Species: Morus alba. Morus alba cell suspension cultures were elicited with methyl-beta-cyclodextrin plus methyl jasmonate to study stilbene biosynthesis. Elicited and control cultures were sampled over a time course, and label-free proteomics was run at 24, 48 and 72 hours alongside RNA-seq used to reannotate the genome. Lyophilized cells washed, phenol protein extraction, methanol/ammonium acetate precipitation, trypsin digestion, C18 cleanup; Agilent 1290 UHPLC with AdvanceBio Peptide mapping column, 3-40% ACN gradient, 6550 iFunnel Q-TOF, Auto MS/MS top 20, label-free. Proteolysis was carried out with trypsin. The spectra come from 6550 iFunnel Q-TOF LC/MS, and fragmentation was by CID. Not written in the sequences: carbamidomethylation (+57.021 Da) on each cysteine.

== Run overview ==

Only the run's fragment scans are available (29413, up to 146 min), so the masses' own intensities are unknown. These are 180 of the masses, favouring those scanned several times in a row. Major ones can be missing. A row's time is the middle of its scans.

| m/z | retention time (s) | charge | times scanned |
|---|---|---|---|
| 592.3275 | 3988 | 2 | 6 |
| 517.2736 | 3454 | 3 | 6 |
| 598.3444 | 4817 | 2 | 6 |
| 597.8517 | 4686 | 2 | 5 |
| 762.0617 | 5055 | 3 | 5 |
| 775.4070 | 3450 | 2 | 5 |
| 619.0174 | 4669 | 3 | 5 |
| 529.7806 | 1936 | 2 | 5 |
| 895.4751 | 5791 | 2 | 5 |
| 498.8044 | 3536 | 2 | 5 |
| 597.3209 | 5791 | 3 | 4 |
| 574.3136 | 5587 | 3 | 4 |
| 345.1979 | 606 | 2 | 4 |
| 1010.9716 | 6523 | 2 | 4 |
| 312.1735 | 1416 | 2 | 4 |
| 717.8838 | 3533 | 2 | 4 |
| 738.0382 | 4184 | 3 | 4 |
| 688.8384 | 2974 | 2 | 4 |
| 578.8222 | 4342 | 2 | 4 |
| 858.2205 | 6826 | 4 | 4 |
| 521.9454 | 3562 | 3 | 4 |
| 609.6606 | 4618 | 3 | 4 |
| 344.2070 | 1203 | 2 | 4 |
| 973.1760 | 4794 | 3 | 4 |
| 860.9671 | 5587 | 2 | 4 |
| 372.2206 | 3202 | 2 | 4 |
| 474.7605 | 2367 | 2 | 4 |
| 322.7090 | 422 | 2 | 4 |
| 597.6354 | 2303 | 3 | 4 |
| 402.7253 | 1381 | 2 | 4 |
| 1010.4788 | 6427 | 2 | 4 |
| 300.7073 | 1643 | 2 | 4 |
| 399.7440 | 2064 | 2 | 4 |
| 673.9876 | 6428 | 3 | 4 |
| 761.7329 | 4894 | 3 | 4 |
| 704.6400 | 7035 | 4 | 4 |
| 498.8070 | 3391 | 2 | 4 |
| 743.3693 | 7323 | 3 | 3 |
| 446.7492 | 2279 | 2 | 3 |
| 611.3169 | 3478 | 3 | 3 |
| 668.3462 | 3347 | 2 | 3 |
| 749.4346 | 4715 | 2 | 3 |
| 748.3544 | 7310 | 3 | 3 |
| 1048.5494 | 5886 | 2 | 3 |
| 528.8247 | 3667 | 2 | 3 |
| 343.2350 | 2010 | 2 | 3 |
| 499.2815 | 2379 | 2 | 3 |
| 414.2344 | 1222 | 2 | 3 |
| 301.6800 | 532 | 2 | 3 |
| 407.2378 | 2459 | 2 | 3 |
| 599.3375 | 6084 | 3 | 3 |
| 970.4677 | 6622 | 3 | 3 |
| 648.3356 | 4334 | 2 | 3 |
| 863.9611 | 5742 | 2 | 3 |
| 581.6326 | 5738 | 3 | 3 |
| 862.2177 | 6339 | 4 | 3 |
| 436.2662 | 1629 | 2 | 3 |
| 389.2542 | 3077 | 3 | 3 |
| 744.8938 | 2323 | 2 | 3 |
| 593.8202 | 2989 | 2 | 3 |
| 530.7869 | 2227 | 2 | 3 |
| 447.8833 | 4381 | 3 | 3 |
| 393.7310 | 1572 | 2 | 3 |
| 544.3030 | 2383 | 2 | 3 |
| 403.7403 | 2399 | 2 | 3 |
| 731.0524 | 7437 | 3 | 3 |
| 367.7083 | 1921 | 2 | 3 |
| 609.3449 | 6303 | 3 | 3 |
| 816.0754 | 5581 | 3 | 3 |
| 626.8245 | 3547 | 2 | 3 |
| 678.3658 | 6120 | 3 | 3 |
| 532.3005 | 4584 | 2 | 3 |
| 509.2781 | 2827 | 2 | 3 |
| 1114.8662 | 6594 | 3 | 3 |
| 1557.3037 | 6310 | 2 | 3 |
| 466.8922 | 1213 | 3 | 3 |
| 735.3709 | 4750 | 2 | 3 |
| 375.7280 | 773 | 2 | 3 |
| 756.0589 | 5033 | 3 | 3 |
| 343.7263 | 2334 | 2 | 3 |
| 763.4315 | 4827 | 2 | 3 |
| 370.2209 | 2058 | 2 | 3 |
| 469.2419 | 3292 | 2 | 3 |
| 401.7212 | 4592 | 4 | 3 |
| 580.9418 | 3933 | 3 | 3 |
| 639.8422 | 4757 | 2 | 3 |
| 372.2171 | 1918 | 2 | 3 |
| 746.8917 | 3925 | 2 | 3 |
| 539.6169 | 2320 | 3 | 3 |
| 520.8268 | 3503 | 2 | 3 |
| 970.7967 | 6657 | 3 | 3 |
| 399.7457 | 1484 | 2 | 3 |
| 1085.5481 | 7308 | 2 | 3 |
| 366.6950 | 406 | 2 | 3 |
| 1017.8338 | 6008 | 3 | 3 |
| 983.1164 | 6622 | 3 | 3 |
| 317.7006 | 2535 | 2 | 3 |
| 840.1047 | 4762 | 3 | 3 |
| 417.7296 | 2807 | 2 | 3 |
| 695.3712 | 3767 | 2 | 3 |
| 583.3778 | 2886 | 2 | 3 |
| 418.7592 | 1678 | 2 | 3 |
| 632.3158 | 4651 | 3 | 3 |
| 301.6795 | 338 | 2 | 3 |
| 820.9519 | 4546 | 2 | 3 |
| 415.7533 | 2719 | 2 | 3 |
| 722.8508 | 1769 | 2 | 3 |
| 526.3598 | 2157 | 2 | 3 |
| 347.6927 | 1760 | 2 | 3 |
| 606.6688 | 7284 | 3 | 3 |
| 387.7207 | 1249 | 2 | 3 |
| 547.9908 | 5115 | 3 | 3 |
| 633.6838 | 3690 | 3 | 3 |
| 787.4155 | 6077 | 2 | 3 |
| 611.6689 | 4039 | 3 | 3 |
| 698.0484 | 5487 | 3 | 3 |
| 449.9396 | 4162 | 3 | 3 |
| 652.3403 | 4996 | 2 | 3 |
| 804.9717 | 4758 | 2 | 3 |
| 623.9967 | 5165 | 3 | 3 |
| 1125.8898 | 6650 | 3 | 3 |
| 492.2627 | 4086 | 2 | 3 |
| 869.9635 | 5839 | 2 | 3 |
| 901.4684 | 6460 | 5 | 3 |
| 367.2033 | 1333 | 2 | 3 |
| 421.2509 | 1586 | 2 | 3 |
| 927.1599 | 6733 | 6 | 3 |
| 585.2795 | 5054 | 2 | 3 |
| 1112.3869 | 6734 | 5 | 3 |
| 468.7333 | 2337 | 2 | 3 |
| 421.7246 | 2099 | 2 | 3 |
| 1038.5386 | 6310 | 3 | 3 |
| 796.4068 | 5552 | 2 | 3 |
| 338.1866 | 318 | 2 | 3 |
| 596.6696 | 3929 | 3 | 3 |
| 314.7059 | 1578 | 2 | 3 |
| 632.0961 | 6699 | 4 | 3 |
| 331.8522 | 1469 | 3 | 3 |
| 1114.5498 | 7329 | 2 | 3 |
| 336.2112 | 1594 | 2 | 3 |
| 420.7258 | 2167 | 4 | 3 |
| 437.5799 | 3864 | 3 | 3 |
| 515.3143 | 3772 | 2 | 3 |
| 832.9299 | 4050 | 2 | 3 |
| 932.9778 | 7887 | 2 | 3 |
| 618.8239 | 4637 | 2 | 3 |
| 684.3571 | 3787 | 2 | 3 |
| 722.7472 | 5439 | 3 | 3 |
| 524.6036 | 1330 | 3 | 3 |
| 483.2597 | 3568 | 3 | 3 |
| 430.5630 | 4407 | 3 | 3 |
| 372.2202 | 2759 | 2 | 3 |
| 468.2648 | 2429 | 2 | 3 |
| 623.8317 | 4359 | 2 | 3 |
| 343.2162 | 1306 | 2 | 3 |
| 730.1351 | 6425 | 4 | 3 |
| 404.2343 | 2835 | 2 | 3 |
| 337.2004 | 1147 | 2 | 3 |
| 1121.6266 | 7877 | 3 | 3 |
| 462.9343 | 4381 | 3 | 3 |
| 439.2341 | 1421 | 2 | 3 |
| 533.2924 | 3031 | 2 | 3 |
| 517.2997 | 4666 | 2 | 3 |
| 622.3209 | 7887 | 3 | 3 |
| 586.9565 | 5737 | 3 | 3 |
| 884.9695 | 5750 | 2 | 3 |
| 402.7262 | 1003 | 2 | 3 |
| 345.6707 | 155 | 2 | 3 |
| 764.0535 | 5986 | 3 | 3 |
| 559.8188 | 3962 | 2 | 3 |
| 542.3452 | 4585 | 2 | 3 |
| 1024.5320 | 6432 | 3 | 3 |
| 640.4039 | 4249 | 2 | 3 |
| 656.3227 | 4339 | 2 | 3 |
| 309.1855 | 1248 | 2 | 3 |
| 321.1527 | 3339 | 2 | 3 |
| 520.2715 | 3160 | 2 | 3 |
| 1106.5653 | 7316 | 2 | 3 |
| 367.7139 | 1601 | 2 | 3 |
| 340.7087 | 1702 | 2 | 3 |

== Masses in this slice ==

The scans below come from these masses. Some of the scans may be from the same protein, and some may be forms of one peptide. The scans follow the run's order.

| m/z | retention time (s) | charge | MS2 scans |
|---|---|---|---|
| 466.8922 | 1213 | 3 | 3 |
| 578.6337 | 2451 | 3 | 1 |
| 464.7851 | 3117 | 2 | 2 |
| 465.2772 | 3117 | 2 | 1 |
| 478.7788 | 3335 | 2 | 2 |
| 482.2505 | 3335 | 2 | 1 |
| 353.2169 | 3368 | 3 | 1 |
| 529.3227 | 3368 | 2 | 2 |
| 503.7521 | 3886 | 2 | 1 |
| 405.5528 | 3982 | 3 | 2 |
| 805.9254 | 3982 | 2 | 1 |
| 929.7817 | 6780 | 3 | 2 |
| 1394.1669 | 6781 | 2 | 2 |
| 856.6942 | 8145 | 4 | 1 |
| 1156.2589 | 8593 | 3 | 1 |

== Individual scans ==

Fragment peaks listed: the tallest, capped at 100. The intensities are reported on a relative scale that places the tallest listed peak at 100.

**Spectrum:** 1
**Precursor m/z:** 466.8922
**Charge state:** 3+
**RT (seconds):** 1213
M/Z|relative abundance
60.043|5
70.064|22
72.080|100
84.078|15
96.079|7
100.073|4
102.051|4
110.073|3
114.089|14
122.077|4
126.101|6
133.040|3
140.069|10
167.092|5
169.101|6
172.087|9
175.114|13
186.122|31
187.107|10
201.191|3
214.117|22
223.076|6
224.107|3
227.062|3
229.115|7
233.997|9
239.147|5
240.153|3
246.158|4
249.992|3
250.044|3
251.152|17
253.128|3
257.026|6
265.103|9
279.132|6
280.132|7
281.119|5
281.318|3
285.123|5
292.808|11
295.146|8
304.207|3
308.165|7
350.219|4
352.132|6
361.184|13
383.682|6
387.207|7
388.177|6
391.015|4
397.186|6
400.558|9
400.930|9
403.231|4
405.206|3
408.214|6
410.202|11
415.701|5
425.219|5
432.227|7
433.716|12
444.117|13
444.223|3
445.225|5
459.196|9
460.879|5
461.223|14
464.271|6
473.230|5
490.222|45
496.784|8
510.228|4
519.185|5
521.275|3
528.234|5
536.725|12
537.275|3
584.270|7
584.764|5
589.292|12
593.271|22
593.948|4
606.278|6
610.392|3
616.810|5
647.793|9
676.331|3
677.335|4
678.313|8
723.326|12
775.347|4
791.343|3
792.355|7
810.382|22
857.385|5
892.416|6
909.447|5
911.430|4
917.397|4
ID: NVIHGSDSVES[Formyl]AR 0.90
Source protein: Nucleoside diphosphate kinase (L484_001634, W9SL33, Morus notabilis)
Peaks accounted for:
m/z 72.080: Imm-V
m/z 490.222: y(4)
m/z 186.122: a(2)
m/z 810.382: b(8)
m/z 214.117: b(2)
m/z 593.271: y(11)++
m/z 461.223: prec-NH3+++
m/z 361.184: y(3)
m/z 589.292: y(5)
m/z 187.107: int. SV
m/z 172.087: y(3)-H2O++
m/z 459.196: y(9)-H2O++
m/z 295.146: y(5)++
m/z 584.270: y(11)-H2O++
m/z 229.115: int. VE
m/z 792.355: b(8)-H2O
m/z 892.416: b(9)-NH3
m/z 464.271: b(4)
m/z 460.879: prec-H2O+++
m/z 909.447: b(9)
m/z 528.234: y(10)-NH3++
m/z 584.764: y(11)-NH3++
m/z 246.158: y(2)
m/z 350.219: int. VIH
m/z 917.397: y(9)-H2O
m/z 791.343: y(7)
m/z 110.073: Imm-H
m/z 521.275: b(5)
m/z 676.331: y(6)

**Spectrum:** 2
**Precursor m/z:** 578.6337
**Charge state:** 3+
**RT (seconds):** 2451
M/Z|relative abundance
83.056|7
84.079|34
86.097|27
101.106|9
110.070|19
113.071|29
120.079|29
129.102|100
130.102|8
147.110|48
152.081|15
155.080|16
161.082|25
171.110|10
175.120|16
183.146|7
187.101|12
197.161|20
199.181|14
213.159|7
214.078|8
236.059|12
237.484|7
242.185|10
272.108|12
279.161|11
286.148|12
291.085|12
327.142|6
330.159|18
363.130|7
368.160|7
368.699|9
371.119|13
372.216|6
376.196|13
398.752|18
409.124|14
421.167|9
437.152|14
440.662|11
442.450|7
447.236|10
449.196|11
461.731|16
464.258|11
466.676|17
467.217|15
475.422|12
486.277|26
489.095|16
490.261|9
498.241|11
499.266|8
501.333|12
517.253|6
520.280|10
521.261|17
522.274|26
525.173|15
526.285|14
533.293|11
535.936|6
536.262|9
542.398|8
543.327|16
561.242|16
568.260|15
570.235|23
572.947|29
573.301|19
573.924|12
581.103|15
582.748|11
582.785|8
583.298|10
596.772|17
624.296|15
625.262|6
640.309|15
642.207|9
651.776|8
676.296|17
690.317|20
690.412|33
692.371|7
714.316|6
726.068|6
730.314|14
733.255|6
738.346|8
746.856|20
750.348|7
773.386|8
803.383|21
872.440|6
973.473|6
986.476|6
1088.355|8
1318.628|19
ID: KIIGATNPAESAPGTIR and a calcium ion in place of two protons (+37.947 Da), position not fixed by the fragments 0.40
Source protein: Nucleoside diphosphate kinase (L484_001634, W9SL33, Morus notabilis), if the peptide is right
Peaks accounted for:
m/z 572.947: prec-NH3+++
m/z 86.097: Imm-L/I
m/z 803.383: y(16)++
m/z 746.856: y(15)++
m/z 690.317: y(14)++
m/z 543.327: y(5)
m/z 175.120: y(1)
m/z 498.241: y(15)+++
m/z 242.185: b(2)
m/z 101.106: a(1)
m/z 738.346: y(15)-NH3++
m/z 535.936: y(16)+++
m/z 517.253: b(10)++

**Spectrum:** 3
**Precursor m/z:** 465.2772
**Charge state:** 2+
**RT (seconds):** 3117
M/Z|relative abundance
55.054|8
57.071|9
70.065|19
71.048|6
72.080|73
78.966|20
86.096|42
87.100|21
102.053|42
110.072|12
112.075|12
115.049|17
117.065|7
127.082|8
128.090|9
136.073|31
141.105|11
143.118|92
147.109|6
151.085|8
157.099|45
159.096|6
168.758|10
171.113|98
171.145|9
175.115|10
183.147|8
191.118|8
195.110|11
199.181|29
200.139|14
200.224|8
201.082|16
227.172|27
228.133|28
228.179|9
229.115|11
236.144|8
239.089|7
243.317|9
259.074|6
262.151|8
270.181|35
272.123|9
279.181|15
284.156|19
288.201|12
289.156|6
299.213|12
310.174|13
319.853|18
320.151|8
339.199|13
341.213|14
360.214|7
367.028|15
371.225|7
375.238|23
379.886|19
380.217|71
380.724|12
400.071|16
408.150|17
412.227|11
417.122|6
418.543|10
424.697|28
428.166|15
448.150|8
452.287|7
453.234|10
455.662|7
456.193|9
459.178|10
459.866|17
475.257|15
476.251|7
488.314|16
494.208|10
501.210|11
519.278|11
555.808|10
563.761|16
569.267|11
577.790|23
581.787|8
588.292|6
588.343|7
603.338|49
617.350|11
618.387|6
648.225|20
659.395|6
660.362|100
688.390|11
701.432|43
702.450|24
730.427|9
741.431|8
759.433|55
ID: GLVGN[Deamidated]IISR 0.70; or GLVGEVISR 0.25
Source protein: Nucleoside diphosphate kinase (L484_001634, W9SL33, Morus notabilis), if the peptide is right
Peaks accounted for (best match):
m/z 660.362: y(6)
m/z 171.113: b(2)
m/z 143.118: a(2)
m/z 72.080: Imm-V
m/z 380.217: y(7)++
m/z 759.433: y(7)
m/z 603.338: y(5)
m/z 86.096: Imm-L/I
m/z 270.181: b(3)
m/z 375.238: y(3)
m/z 488.314: y(4)
m/z 272.123: int. VGN[Deamidated]
m/z 262.151: y(2)
m/z 741.431: y(7)-H2O

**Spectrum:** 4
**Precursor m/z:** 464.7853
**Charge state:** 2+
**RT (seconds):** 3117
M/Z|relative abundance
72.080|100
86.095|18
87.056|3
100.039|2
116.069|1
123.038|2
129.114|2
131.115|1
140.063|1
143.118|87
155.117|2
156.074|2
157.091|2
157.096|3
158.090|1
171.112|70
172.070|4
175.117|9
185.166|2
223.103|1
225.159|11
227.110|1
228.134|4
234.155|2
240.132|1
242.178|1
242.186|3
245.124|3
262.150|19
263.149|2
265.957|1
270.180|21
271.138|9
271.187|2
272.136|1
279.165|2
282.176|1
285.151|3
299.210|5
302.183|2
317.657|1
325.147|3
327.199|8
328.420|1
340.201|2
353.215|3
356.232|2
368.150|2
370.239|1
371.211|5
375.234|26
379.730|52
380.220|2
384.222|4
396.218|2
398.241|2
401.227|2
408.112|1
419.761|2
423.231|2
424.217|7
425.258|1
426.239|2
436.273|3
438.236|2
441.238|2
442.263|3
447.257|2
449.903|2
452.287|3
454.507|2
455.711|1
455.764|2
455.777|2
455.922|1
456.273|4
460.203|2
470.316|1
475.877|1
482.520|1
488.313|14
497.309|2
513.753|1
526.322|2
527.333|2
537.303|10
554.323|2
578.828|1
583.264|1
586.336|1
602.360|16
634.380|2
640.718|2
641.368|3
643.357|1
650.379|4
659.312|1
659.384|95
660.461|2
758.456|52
ID: GLVGNIISR 0.99
Source protein: Nucleoside diphosphate kinase (L484_001634, W9SL33, Morus notabilis)
Peaks accounted for:
m/z 72.080: Imm-V
m/z 659.384: y(6)
m/z 143.118: a(2)
m/z 171.112: b(2)
m/z 758.456: y(7)
m/z 379.730: y(7)++
m/z 375.234: y(3)
m/z 270.180: b(3)
m/z 262.150: y(2)
m/z 86.095: Imm-L/I
m/z 602.360: y(5)
m/z 488.313: y(4)
m/z 537.303: b(6)-NH3
m/z 271.138: int. VGN
m/z 175.117: y(1)
m/z 327.199: b(4)
m/z 424.217: b(5)-NH3
m/z 371.211: y(7)-NH3++
m/z 228.134: int. NI
m/z 650.379: b(7)-NH3
m/z 456.273: prec-NH3++
m/z 384.222: int. LVGN
m/z 172.070: int. GN
m/z 641.368: y(6)-H2O
m/z 436.273: y(8)++
m/z 245.124: y(2)-NH3
m/z 157.096: int. VG
m/z 242.186: a(3)
m/z 87.056: Imm-N
m/z 554.323: b(6)
m/z 129.114: Imm-R
m/z 398.241: int. GNII
m/z 441.238: b(5)
m/z 455.777: prec-H2O++
m/z 423.231: b(5)-H2O
m/z 470.316: y(4)-H2O
m/z 158.090: y(1)-NH3

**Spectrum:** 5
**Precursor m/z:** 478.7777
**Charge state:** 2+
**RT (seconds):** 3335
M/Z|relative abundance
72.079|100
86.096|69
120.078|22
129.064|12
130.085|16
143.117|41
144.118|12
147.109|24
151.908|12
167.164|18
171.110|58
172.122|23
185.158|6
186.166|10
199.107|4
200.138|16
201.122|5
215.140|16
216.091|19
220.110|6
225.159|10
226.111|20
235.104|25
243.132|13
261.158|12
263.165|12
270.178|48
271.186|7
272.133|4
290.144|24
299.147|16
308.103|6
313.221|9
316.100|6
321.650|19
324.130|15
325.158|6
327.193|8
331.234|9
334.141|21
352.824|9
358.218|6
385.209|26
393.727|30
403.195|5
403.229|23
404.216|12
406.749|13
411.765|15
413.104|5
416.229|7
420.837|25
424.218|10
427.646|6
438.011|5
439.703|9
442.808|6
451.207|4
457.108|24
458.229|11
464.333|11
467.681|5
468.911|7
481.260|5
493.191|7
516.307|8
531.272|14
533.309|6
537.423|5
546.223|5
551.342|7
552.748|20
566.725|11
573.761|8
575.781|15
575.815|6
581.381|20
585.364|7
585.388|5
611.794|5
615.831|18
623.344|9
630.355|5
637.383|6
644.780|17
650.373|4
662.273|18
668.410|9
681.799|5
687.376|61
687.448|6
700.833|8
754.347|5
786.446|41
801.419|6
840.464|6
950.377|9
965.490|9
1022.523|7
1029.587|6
Relative to scan 4, this peptide measures about 27.98 Da heavier. Recurring here: scan 4's b(2) and b(3). Moved by the same mass: that scan's y(3) to 403.229, y(4) to 516.307, y(5) to 630.355, y(6) to 687.376, y(7) to 786.446.
ID: GLVGNIIS[Formyl]R 0.90
Source protein: Nucleoside diphosphate kinase (L484_001634, W9SL33, Morus notabilis)
Peaks accounted for:
m/z 72.079: Imm-V
m/z 86.096: Imm-L/I
m/z 687.376: y(6)
m/z 171.110: b(2)
m/z 270.178: b(3)
m/z 786.446: y(7)
m/z 143.117: a(2)
m/z 393.727: y(7)++
m/z 385.209: y(7)-NH3++
m/z 290.144: y(2)
m/z 403.229: y(3)
m/z 424.218: b(5)-NH3
m/z 516.307: y(4)
m/z 630.355: y(5)
m/z 272.133: y(2)-H2O

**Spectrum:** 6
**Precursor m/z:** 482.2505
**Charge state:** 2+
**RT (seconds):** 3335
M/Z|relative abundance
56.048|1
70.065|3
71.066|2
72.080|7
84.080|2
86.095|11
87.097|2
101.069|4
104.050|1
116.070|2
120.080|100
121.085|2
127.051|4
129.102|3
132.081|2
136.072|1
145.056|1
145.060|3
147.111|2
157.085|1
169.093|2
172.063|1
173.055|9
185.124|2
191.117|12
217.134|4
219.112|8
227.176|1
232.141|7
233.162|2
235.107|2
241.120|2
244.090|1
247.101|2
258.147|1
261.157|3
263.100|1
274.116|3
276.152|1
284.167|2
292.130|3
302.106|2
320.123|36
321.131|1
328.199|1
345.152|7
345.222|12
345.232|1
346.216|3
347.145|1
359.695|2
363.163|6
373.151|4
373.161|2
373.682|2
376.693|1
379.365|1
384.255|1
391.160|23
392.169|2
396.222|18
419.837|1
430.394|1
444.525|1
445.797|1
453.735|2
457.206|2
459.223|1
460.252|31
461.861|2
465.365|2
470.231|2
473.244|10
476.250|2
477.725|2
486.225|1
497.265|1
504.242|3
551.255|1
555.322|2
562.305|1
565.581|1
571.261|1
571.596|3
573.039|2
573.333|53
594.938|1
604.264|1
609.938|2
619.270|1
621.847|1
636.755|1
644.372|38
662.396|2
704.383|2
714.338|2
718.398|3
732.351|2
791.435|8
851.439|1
ID: GDFAIDIGR 0.99
Source protein: Nucleoside diphosphate kinase (L484_001634, W9SL33, Morus notabilis)
Peaks accounted for:
m/z 120.080: Imm-F
m/z 573.333: y(5)
m/z 644.372: y(6)
m/z 320.123: b(3)
m/z 460.252: y(4)
m/z 391.160: b(4)
m/z 396.222: y(7)++
m/z 191.117: int. FA-CO
m/z 345.222: y(3)
m/z 86.095: Imm-L/I
m/z 473.244: prec-H2O++
m/z 173.055: b(2)
m/z 791.435: y(7)
m/z 219.112: int. FA
m/z 232.141: y(2)
m/z 363.163: a(4)
m/z 373.151: b(4)-H2O
m/z 292.130: a(3)
m/z 504.242: b(5)
m/z 145.060: a(2)
m/z 476.250: a(5)
m/z 235.107: int. DF-CO
m/z 732.351: b(7)
m/z 121.085: Imm-F isotope
m/z 555.322: y(5)-H2O
m/z 453.735: y(8)++
m/z 87.097: Imm-L/I isotope
m/z 714.338: b(7)-H2O
m/z 619.270: b(6)
m/z 263.100: int. DF
m/z 328.199: y(3)-NH3

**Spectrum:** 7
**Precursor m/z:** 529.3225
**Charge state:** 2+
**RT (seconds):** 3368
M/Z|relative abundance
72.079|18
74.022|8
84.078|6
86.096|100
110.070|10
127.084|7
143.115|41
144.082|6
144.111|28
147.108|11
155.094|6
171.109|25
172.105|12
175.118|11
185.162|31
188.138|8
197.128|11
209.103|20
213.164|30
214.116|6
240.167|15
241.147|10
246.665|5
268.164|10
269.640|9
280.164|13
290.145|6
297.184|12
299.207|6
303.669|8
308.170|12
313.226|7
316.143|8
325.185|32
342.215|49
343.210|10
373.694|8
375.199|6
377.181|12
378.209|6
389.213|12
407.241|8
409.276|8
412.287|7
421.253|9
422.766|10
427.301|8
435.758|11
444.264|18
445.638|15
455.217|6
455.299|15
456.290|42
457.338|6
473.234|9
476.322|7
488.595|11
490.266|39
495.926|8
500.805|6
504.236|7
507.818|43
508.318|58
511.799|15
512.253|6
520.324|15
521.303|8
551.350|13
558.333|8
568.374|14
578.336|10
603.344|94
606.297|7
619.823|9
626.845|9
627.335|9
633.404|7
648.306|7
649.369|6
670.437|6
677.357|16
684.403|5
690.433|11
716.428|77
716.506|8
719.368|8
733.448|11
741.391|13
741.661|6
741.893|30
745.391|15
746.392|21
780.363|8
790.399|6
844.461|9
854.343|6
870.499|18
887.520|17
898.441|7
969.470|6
ID: GLK[Carbamyl]IITVDR 0.90
Source protein: Nucleoside diphosphate kinase (L484_001634, W9SL33, Morus notabilis)
Peaks accounted for:
m/z 86.096: Imm-L/I
m/z 603.344: y(5)
m/z 716.428: y(6)
m/z 342.215: b(3)
m/z 143.115: a(2)
m/z 490.266: y(4)
m/z 325.185: b(3)-NH3
m/z 444.264: y(7)++
m/z 870.499: y(7)-NH3
m/z 72.079: Imm-V
m/z 887.520: y(7)
m/z 455.299: b(4)
m/z 520.324: prec-H2O++
m/z 568.374: b(5)
m/z 551.350: b(5)-NH3
m/z 389.213: y(3)
m/z 435.758: y(7)-NH3++
m/z 175.118: y(1)
m/z 473.234: y(4)-NH3
m/z 427.301: a(4)
m/z 500.805: y(8)++
m/z 290.145: y(2)

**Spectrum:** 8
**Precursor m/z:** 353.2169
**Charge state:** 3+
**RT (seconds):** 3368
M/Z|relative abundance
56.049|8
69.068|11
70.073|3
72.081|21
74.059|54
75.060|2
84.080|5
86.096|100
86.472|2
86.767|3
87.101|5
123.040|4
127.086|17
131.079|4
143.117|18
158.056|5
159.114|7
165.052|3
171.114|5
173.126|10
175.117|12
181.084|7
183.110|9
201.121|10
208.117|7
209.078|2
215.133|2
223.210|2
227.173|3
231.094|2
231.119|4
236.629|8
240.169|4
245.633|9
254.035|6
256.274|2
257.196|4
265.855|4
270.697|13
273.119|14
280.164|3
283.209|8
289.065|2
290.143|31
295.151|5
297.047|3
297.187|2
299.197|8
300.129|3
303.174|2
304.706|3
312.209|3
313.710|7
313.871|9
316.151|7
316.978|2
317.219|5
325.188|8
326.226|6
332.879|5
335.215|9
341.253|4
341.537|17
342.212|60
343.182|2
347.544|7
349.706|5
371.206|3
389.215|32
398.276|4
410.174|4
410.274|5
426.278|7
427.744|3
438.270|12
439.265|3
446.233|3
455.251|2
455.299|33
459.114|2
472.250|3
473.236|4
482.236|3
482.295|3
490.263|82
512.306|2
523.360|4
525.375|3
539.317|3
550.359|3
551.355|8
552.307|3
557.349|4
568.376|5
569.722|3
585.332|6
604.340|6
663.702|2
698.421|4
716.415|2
The same neutral mass as scan 7, in a different charge state and at about the same time. Shared peaks include scan 7's b(3), b(4), b(5), y(1), y(2), y(3), y(4) and y(6).
ID: GLK[Carbamyl]IITVDR 0.85; or [Carbamyl]-GLKIITVDR 0.05
Source protein: Nucleoside diphosphate kinase (L484_001634, W9SL33, Morus notabilis)
Peaks accounted for (best match):
m/z 86.096: Imm-L/I
m/z 490.263: y(4)
m/z 342.212: b(3)
m/z 74.059: Imm-T
m/z 455.299: b(4)
m/z 389.215: y(3)
m/z 290.143: y(2)
m/z 72.081: Imm-V
m/z 143.117: a(2)
m/z 273.119: y(2)-NH3
m/z 438.270: b(4)-NH3
m/z 175.117: y(1)
m/z 173.126: int. TV-CO
m/z 201.121: int. TV
m/z 335.215: b(6)++
m/z 245.633: y(4)++
m/z 183.110: int. TV-H2O
m/z 551.355: b(5)-NH3
m/z 325.188: b(3)-NH3
m/z 236.629: y(4)-H2O++
m/z 347.544: prec-NH3+++
m/z 316.151: int. TVD
m/z 585.332: y(5)-H2O
m/z 171.114: b(2)
m/z 568.376: b(5)
m/z 349.706: y(6)-H2O++
m/z 398.276: int. LK[Carbamyl]I
m/z 473.236: y(4)-NH3
m/z 698.421: y(6)-H2O
m/z 472.250: y(4)-H2O
m/z 550.359: b(5)-H2O
m/z 227.173: int. II
m/z 371.206: y(3)-H2O
m/z 716.415: y(6)

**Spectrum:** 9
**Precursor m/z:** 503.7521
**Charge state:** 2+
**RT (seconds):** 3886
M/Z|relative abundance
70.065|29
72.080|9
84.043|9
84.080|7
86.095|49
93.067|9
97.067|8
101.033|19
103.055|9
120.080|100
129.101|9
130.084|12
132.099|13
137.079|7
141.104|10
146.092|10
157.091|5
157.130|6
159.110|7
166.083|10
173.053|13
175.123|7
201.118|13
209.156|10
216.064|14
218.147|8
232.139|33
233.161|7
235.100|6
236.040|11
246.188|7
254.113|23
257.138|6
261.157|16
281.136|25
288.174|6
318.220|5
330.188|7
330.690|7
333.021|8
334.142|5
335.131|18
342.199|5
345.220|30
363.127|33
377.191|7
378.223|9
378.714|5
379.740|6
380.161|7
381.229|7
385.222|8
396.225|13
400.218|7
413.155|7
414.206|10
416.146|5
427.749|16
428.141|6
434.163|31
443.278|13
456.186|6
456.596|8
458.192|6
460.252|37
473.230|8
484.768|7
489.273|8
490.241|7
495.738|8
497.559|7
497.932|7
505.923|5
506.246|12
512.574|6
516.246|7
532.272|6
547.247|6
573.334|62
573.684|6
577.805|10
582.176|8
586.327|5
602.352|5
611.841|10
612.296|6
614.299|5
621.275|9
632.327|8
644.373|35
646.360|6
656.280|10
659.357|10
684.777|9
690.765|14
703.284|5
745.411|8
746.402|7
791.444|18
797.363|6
Relative to scan 6, the neutral mass is about 43.00 Da heavier. Recurring here: scan 6's y(2), y(3), y(4), y(5), y(6), y(7) and y(7)++. Shifted by that mass: that scan's b(2) to 216.064, b(3) to 363.127, b(4) to 434.163, b(5) to 547.247.
ID: [Carbamyl]-GDFAIDIGR 0.90
Source protein: Nucleoside diphosphate kinase (L484_001634, W9SL33, Morus notabilis)
Peaks accounted for:
m/z 120.080: Imm-F
m/z 573.334: y(5)
m/z 86.095: Imm-L/I
m/z 460.252: y(4)
m/z 644.373: y(6)
m/z 232.139: y(2)
m/z 363.127: b(3)
m/z 434.163: b(4)
m/z 345.220: y(3)
m/z 101.033: b(1)
m/z 791.444: y(7)
m/z 335.131: a(3)
m/z 216.064: b(2)
m/z 396.225: y(7)++
m/z 547.247: b(5)
m/z 342.199: int. IDI

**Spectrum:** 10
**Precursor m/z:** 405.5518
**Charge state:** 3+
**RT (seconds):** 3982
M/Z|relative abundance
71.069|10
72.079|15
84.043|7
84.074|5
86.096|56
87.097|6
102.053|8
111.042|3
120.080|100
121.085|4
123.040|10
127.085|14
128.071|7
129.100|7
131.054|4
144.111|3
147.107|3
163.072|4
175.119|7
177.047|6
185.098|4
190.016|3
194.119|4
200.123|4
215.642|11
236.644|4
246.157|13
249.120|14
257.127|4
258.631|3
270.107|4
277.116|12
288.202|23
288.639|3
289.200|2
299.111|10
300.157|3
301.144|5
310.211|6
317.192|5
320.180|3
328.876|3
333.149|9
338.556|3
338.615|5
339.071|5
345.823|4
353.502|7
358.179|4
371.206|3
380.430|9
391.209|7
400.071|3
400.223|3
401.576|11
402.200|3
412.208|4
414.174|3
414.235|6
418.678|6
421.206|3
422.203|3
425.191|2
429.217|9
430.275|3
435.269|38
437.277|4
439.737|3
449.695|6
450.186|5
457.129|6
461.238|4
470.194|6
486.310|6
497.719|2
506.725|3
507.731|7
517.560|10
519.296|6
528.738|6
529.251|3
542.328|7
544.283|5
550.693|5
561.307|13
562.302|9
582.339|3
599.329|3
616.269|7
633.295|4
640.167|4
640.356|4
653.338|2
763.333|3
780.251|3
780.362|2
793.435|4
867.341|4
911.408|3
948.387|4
ID: FEQK[Carbamyl]GFFLR 0.85
Source protein: Nucleoside diphosphate kinase (L484_001634, W9SL33, Morus notabilis)
Peaks accounted for:
m/z 120.080: Imm-F
m/z 86.096: Imm-L/I
m/z 435.269: y(3)
m/z 288.202: y(2)
m/z 249.120: a(2)
m/z 277.116: b(2)
m/z 102.053: Imm-E
m/z 175.119: y(1)
m/z 616.269: b(5)-NH3
m/z 84.043: Imm-E-H2O
m/z 633.295: b(5)
m/z 793.435: y(6)-NH3
m/z 121.085: Imm-F isotope
m/z 582.339: y(4)
m/z 288.639: b(4)++
m/z 320.180: y(5)++
m/z 763.333: b(6)-NH3
m/z 780.362: b(6)

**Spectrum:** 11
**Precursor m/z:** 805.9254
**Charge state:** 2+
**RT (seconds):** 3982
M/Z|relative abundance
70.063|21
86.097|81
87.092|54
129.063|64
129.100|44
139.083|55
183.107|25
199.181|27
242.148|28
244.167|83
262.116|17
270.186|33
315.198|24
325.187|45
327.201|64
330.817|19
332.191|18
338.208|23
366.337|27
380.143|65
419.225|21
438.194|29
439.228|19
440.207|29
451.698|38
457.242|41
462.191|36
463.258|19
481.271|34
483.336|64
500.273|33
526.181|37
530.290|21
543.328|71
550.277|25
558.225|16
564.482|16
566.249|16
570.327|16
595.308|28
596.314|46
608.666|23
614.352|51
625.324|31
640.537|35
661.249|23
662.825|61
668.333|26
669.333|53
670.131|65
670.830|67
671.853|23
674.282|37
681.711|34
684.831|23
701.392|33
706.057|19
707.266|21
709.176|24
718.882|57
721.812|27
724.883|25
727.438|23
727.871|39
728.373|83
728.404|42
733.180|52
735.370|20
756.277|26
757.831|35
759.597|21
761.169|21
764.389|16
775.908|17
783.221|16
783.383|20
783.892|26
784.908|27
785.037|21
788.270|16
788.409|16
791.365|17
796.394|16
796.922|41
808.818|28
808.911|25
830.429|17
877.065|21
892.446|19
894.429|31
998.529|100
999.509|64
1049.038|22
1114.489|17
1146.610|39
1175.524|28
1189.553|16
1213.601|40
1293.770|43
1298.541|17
ID: [Carbamyl]-IIGATNPAESAPGTIR 0.85
Source protein: Nucleoside diphosphate kinase (L484_001634, W9SL33, Morus notabilis)
Peaks accounted for:
m/z 998.529: y(10)
m/z 86.097: Imm-L/I
m/z 543.328: y(5)
m/z 327.201: b(3)
m/z 662.825: y(14)-NH3++
m/z 718.882: y(15)-H2O++
m/z 614.352: y(6)
m/z 596.314: b(6)-NH3
m/z 129.100: a(1)
m/z 796.922: prec-H2O++
m/z 1213.601: y(12)
m/z 727.871: y(15)++
m/z 481.271: b(5)-H2O
m/z 701.392: y(7)
m/z 270.186: b(2)
m/z 242.148: int. IGA
m/z 595.308: b(6)-H2O
m/z 70.063: Imm-P
m/z 892.446: b(9)-H2O
m/z 830.429: y(8)
m/z 764.389: b(8)-NH3

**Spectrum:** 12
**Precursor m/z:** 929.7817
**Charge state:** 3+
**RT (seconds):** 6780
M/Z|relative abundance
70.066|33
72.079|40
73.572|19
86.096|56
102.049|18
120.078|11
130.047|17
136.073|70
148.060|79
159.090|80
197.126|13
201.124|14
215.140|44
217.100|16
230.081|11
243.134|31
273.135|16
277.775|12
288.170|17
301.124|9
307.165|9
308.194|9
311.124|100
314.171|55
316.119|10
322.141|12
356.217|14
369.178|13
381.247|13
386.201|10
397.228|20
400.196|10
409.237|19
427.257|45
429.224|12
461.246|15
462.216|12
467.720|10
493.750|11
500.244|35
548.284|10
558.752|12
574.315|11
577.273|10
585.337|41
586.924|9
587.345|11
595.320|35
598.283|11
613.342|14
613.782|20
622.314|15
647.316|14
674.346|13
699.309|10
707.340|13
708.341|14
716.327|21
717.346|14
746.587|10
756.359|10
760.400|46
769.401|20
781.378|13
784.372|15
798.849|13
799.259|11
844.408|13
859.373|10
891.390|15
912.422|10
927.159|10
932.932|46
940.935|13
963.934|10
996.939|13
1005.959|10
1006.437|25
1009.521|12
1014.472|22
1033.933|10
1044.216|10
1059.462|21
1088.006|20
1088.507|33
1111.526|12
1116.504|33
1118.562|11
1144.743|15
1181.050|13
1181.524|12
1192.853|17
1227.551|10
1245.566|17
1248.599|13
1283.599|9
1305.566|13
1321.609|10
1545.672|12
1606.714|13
ID: EIALWFPEGTVNWQSNAHPWIYE 0.90
Source protein: Nucleoside diphosphate kinase (L484_001634, W9SL33, Morus notabilis)
Peaks accounted for:
m/z 311.124: y(2)
m/z 159.090: Imm-W
m/z 148.060: y(1)
m/z 136.073: Imm-Y
m/z 86.096: Imm-L/I
m/z 314.171: b(3)
m/z 760.400: b(6)
m/z 427.257: b(4)
m/z 215.140: a(2)
m/z 585.337: a(5)
m/z 72.079: Imm-V
m/z 595.320: b(5)-H2O
m/z 1088.507: y(18)++ isotope
m/z 1116.504: y(9)
m/z 70.066: Imm-P
m/z 243.134: b(2)
m/z 1014.472: y(17)++
m/z 1088.006: y(18)++
m/z 613.782: y(10)-H2O++
m/z 409.237: b(4)-H2O
m/z 613.342: b(5)
m/z 201.124: int. TV
m/z 707.340: y(5)
m/z 1181.050: y(19)++
m/z 844.408: y(6)
m/z 558.752: y(9)++
m/z 598.283: int. PEGTVN
m/z 120.078: Imm-F
m/z 1005.959: y(17)-NH3++
m/z 1227.551: y(10)-NH3
m/z 400.196: int. VNW

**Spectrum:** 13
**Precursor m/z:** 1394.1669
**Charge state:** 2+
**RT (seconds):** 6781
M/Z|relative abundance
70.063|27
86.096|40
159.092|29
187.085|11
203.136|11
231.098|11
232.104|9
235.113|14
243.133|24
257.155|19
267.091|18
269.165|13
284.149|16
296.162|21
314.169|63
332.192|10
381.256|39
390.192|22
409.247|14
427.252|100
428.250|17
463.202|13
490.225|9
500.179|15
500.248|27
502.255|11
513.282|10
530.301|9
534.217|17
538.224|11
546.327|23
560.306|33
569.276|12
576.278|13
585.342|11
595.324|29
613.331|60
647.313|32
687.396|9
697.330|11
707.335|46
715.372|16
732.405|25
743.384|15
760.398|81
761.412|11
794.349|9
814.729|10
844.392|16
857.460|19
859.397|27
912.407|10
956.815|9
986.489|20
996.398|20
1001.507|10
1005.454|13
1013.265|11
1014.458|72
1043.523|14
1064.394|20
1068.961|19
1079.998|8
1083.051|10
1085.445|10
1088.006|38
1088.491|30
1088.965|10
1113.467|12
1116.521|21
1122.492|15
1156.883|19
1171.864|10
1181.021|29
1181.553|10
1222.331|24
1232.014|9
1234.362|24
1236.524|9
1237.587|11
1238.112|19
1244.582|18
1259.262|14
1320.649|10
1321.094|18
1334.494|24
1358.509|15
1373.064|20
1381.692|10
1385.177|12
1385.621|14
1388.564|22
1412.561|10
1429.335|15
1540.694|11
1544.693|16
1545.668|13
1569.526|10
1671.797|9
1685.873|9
The same neutral mass as scan 12, in a different charge state and at about the same time. The peaks in common include that scan's b(4), b(5), b(6), y(5), y(6), y(9), y(17)++ and y(18)++.
ID: EIALWFPEGTVNWQSNAHPWIYE 0.99
Source protein: Nucleoside diphosphate kinase (L484_001634, W9SL33, Morus notabilis)
Peaks accounted for:
m/z 427.252: b(4)
m/z 760.398: b(6)
m/z 1014.458: y(17)++
m/z 314.169: b(3)
m/z 613.331: b(5)
m/z 707.335: y(5)
m/z 86.096: Imm-L/I
m/z 1088.006: y(18)++
m/z 1181.021: y(19)++
m/z 595.324: b(5)-H2O
m/z 159.092: Imm-W
m/z 70.063: Imm-P
m/z 732.405: a(6)
m/z 243.133: b(2)
m/z 296.162: b(3)-H2O
m/z 1116.521: y(9)
m/z 986.489: b(8)
m/z 857.460: b(7)
m/z 1244.582: y(10)
m/z 1544.693: y(12)
m/z 844.392: y(6)
m/z 1043.523: b(9)
m/z 409.247: b(4)-H2O
m/z 1385.621: prec-NH3++
m/z 1005.454: y(17)-H2O++
m/z 1385.177: prec-H2O++
m/z 1237.587: y(20)++
m/z 1320.649: b(22)++
m/z 1671.797: b(14)

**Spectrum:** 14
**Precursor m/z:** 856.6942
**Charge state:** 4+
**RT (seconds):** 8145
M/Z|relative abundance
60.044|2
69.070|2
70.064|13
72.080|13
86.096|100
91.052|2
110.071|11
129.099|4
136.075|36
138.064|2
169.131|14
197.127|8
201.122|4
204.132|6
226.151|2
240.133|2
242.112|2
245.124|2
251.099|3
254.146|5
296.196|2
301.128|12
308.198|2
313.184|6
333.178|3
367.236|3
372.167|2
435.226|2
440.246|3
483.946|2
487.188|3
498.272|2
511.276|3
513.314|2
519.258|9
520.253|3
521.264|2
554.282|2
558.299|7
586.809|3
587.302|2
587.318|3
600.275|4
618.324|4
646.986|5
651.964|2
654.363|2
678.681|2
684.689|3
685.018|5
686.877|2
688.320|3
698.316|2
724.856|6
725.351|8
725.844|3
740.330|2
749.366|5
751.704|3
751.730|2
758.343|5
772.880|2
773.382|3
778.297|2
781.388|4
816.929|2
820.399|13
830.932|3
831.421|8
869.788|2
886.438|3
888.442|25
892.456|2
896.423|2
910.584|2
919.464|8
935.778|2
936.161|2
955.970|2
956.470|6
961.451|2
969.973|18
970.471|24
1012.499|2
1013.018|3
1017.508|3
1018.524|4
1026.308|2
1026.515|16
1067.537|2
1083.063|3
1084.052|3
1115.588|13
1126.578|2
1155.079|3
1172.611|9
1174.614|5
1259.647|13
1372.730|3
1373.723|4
ID: HYADLSAKPFFNGLVDYIISGPVVAMVWEGK 0.99
Source protein: Nucleoside diphosphate kinase (L484_001634, W9SL33, Morus notabilis)
Peaks accounted for:
m/z 86.096: Imm-L/I
m/z 136.075: Imm-Y
m/z 888.442: b(16)++
m/z 970.471: b(17)++ isotope
m/z 969.973: b(17)++
m/z 1026.515: b(18)++
m/z 169.131: int. PV-CO
m/z 70.064: Imm-P
m/z 1115.588: y(10)
m/z 72.080: Imm-V
m/z 1259.647: y(12)
m/z 820.399: y(7)
m/z 301.128: b(2)
m/z 110.071: Imm-H
m/z 1172.611: y(11)
m/z 519.258: y(4)
m/z 197.127: int. PV
m/z 919.464: y(8)
m/z 725.351: b(13)++ isotope
m/z 558.299: y(10)++
m/z 724.856: b(13)++
m/z 204.132: y(2)
m/z 685.018: b(18)+++ isotope
m/z 646.986: b(17)+++
m/z 749.366: y(6)
m/z 758.343: b(7)
m/z 781.388: b(14)++
m/z 1018.524: y(9)
m/z 201.122: int. LS
m/z 600.275: b(5)
m/z 618.324: y(5)
m/z 1373.723: y(13) isotope
m/z 1083.063: b(19)++
m/z 684.689: b(18)+++
m/z 830.932: b(15)++
m/z 886.438: b(8)
m/z 487.188: b(4)
m/z 1155.079: b(21)++
m/z 1372.730: y(13)
m/z 586.809: y(11)++
m/z 333.178: y(3)
m/z 367.236: int. PVVA
m/z 773.382: b(14)-NH3++ isotope
m/z 1017.508: b(18)-H2O++
m/z 1126.578: b(20)++
m/z 961.451: b(17)-NH3++
m/z 296.196: int. PVV
m/z 521.264: b(14)+++
m/z 740.330: b(7)-H2O
m/z 554.282: b(15)+++
m/z 372.167: b(3)
m/z 936.161: b(26)+++
m/z 242.112: int. SGP
m/z 60.044: Imm-S
m/z 686.877: y(13)++
m/z 892.456: b(25)+++
m/z 772.880: b(14)-NH3++
m/z 498.272: int. PVVAM

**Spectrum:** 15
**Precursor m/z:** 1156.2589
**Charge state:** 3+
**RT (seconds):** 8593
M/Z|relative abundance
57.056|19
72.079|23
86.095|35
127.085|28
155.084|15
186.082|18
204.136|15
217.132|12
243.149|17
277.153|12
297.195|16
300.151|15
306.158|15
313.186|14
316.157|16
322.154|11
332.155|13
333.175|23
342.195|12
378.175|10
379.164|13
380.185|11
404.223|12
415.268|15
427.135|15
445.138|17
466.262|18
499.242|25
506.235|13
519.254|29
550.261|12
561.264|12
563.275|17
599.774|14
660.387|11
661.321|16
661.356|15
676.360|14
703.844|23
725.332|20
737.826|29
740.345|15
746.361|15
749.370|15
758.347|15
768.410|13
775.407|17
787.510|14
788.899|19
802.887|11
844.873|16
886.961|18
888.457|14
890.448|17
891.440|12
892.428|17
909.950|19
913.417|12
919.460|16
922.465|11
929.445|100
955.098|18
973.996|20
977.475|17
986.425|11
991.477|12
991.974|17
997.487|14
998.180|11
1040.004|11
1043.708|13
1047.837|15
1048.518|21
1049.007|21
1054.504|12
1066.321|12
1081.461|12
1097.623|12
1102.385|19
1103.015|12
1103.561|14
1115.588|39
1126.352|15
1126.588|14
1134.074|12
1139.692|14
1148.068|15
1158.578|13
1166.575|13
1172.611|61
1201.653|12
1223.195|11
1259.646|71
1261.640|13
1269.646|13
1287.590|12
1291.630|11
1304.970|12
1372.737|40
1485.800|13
Against scan 14, this peptide measures about 43.01 Da heavier. The peaks in common include scan 14's y(3), y(4), y(6), y(8), y(10), y(11), y(12) and y(13). Moved by the same mass, divided by the ion's charge: scan 14's b(8) to 929.445, b(13)++ to 746.361, b(14)++ to 802.887, b(16)++ to 909.950, b(17)++ to 991.477.
ID: HYADLSAK[Carbamyl]PFFNGLVDYIISGPVVAMVWEGK 0.90
Source protein: Nucleoside diphosphate kinase (L484_001634, W9SL33, Morus notabilis)
Peaks accounted for:
m/z 929.445: b(8)
m/z 1259.646: y(12)
m/z 1172.611: y(11)
m/z 1372.737: y(13)
m/z 1115.588: y(10)
m/z 86.095: Imm-L/I
m/z 519.254: y(4)
m/z 333.175: y(3)
m/z 72.079: Imm-V
m/z 909.950: b(16)++
m/z 991.974: b(17)++ isotope
m/z 919.460: y(8)
m/z 749.370: y(6)
m/z 746.361: b(13)++
m/z 1148.068: b(20)++
m/z 204.136: y(2)
m/z 740.345: b(7)-H2O
m/z 758.347: b(7)
m/z 1485.800: y(14)
m/z 1269.646: y(23)++
m/z 506.235: int. PFFN
m/z 991.477: b(17)++
m/z 802.887: b(14)++

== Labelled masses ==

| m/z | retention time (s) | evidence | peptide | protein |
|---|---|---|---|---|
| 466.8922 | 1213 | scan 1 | NVIHGSDSVES[Formyl]AR | Nucleoside diphosphate kinase (W9SL33) |
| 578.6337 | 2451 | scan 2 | KIIGATNPAESAPGTIR plus a calcium ion in place of two protons (+37.947 Da), site not determined (only a guess) | Nucleoside diphosphate kinase (W9SL33), if the peptide is right |
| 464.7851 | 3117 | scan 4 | GLVGNIISR | Nucleoside diphosphate kinase (W9SL33) |
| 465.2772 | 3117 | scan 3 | GLVGN[Deamidated]IISR (uncertain) | Nucleoside diphosphate kinase (W9SL33), if the peptide is right |
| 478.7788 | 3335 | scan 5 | GLVGNIIS[Formyl]R | Nucleoside diphosphate kinase (W9SL33) |
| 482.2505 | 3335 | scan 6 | GDFAIDIGR | Nucleoside diphosphate kinase (W9SL33) |
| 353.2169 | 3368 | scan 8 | GLK[Carbamyl]IITVDR (site uncertain) | Nucleoside diphosphate kinase (W9SL33) |
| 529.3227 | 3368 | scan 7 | GLK[Carbamyl]IITVDR | Nucleoside diphosphate kinase (W9SL33) |
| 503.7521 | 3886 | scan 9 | [Carbamyl]-GDFAIDIGR | Nucleoside diphosphate kinase (W9SL33) |
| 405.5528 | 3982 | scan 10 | FEQK[Carbamyl]GFFLR | Nucleoside diphosphate kinase (W9SL33) |
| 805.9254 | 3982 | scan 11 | [Carbamyl]-IIGATNPAESAPGTIR | Nucleoside diphosphate kinase (W9SL33) |
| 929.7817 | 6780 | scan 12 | EIALWFPEGTVNWQSNAHPWIYE | Nucleoside diphosphate kinase (W9SL33) |
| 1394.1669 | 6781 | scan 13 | EIALWFPEGTVNWQSNAHPWIYE | Nucleoside diphosphate kinase (W9SL33) |
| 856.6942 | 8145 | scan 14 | HYADLSAKPFFNGLVDYIISGPVVAMVWEGK | Nucleoside diphosphate kinase (W9SL33) |
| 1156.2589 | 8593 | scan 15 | HYADLSAK[Carbamyl]PFFNGLVDYIISGPVVAMVWEGK | Nucleoside diphosphate kinase (W9SL33) |

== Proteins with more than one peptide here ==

- Scans 1, 4, 5, 6, 7, 8, 9, 10, 11, 12, 13, 14 and 15: 8 peptides of Nucleoside diphosphate kinase (L484_001634, W9SL33, Morus notabilis). These scans cover residues 16-42, 48-78, 87-124 and 126-148 of its 148 residues. Scans 2 and 3 may belong here too.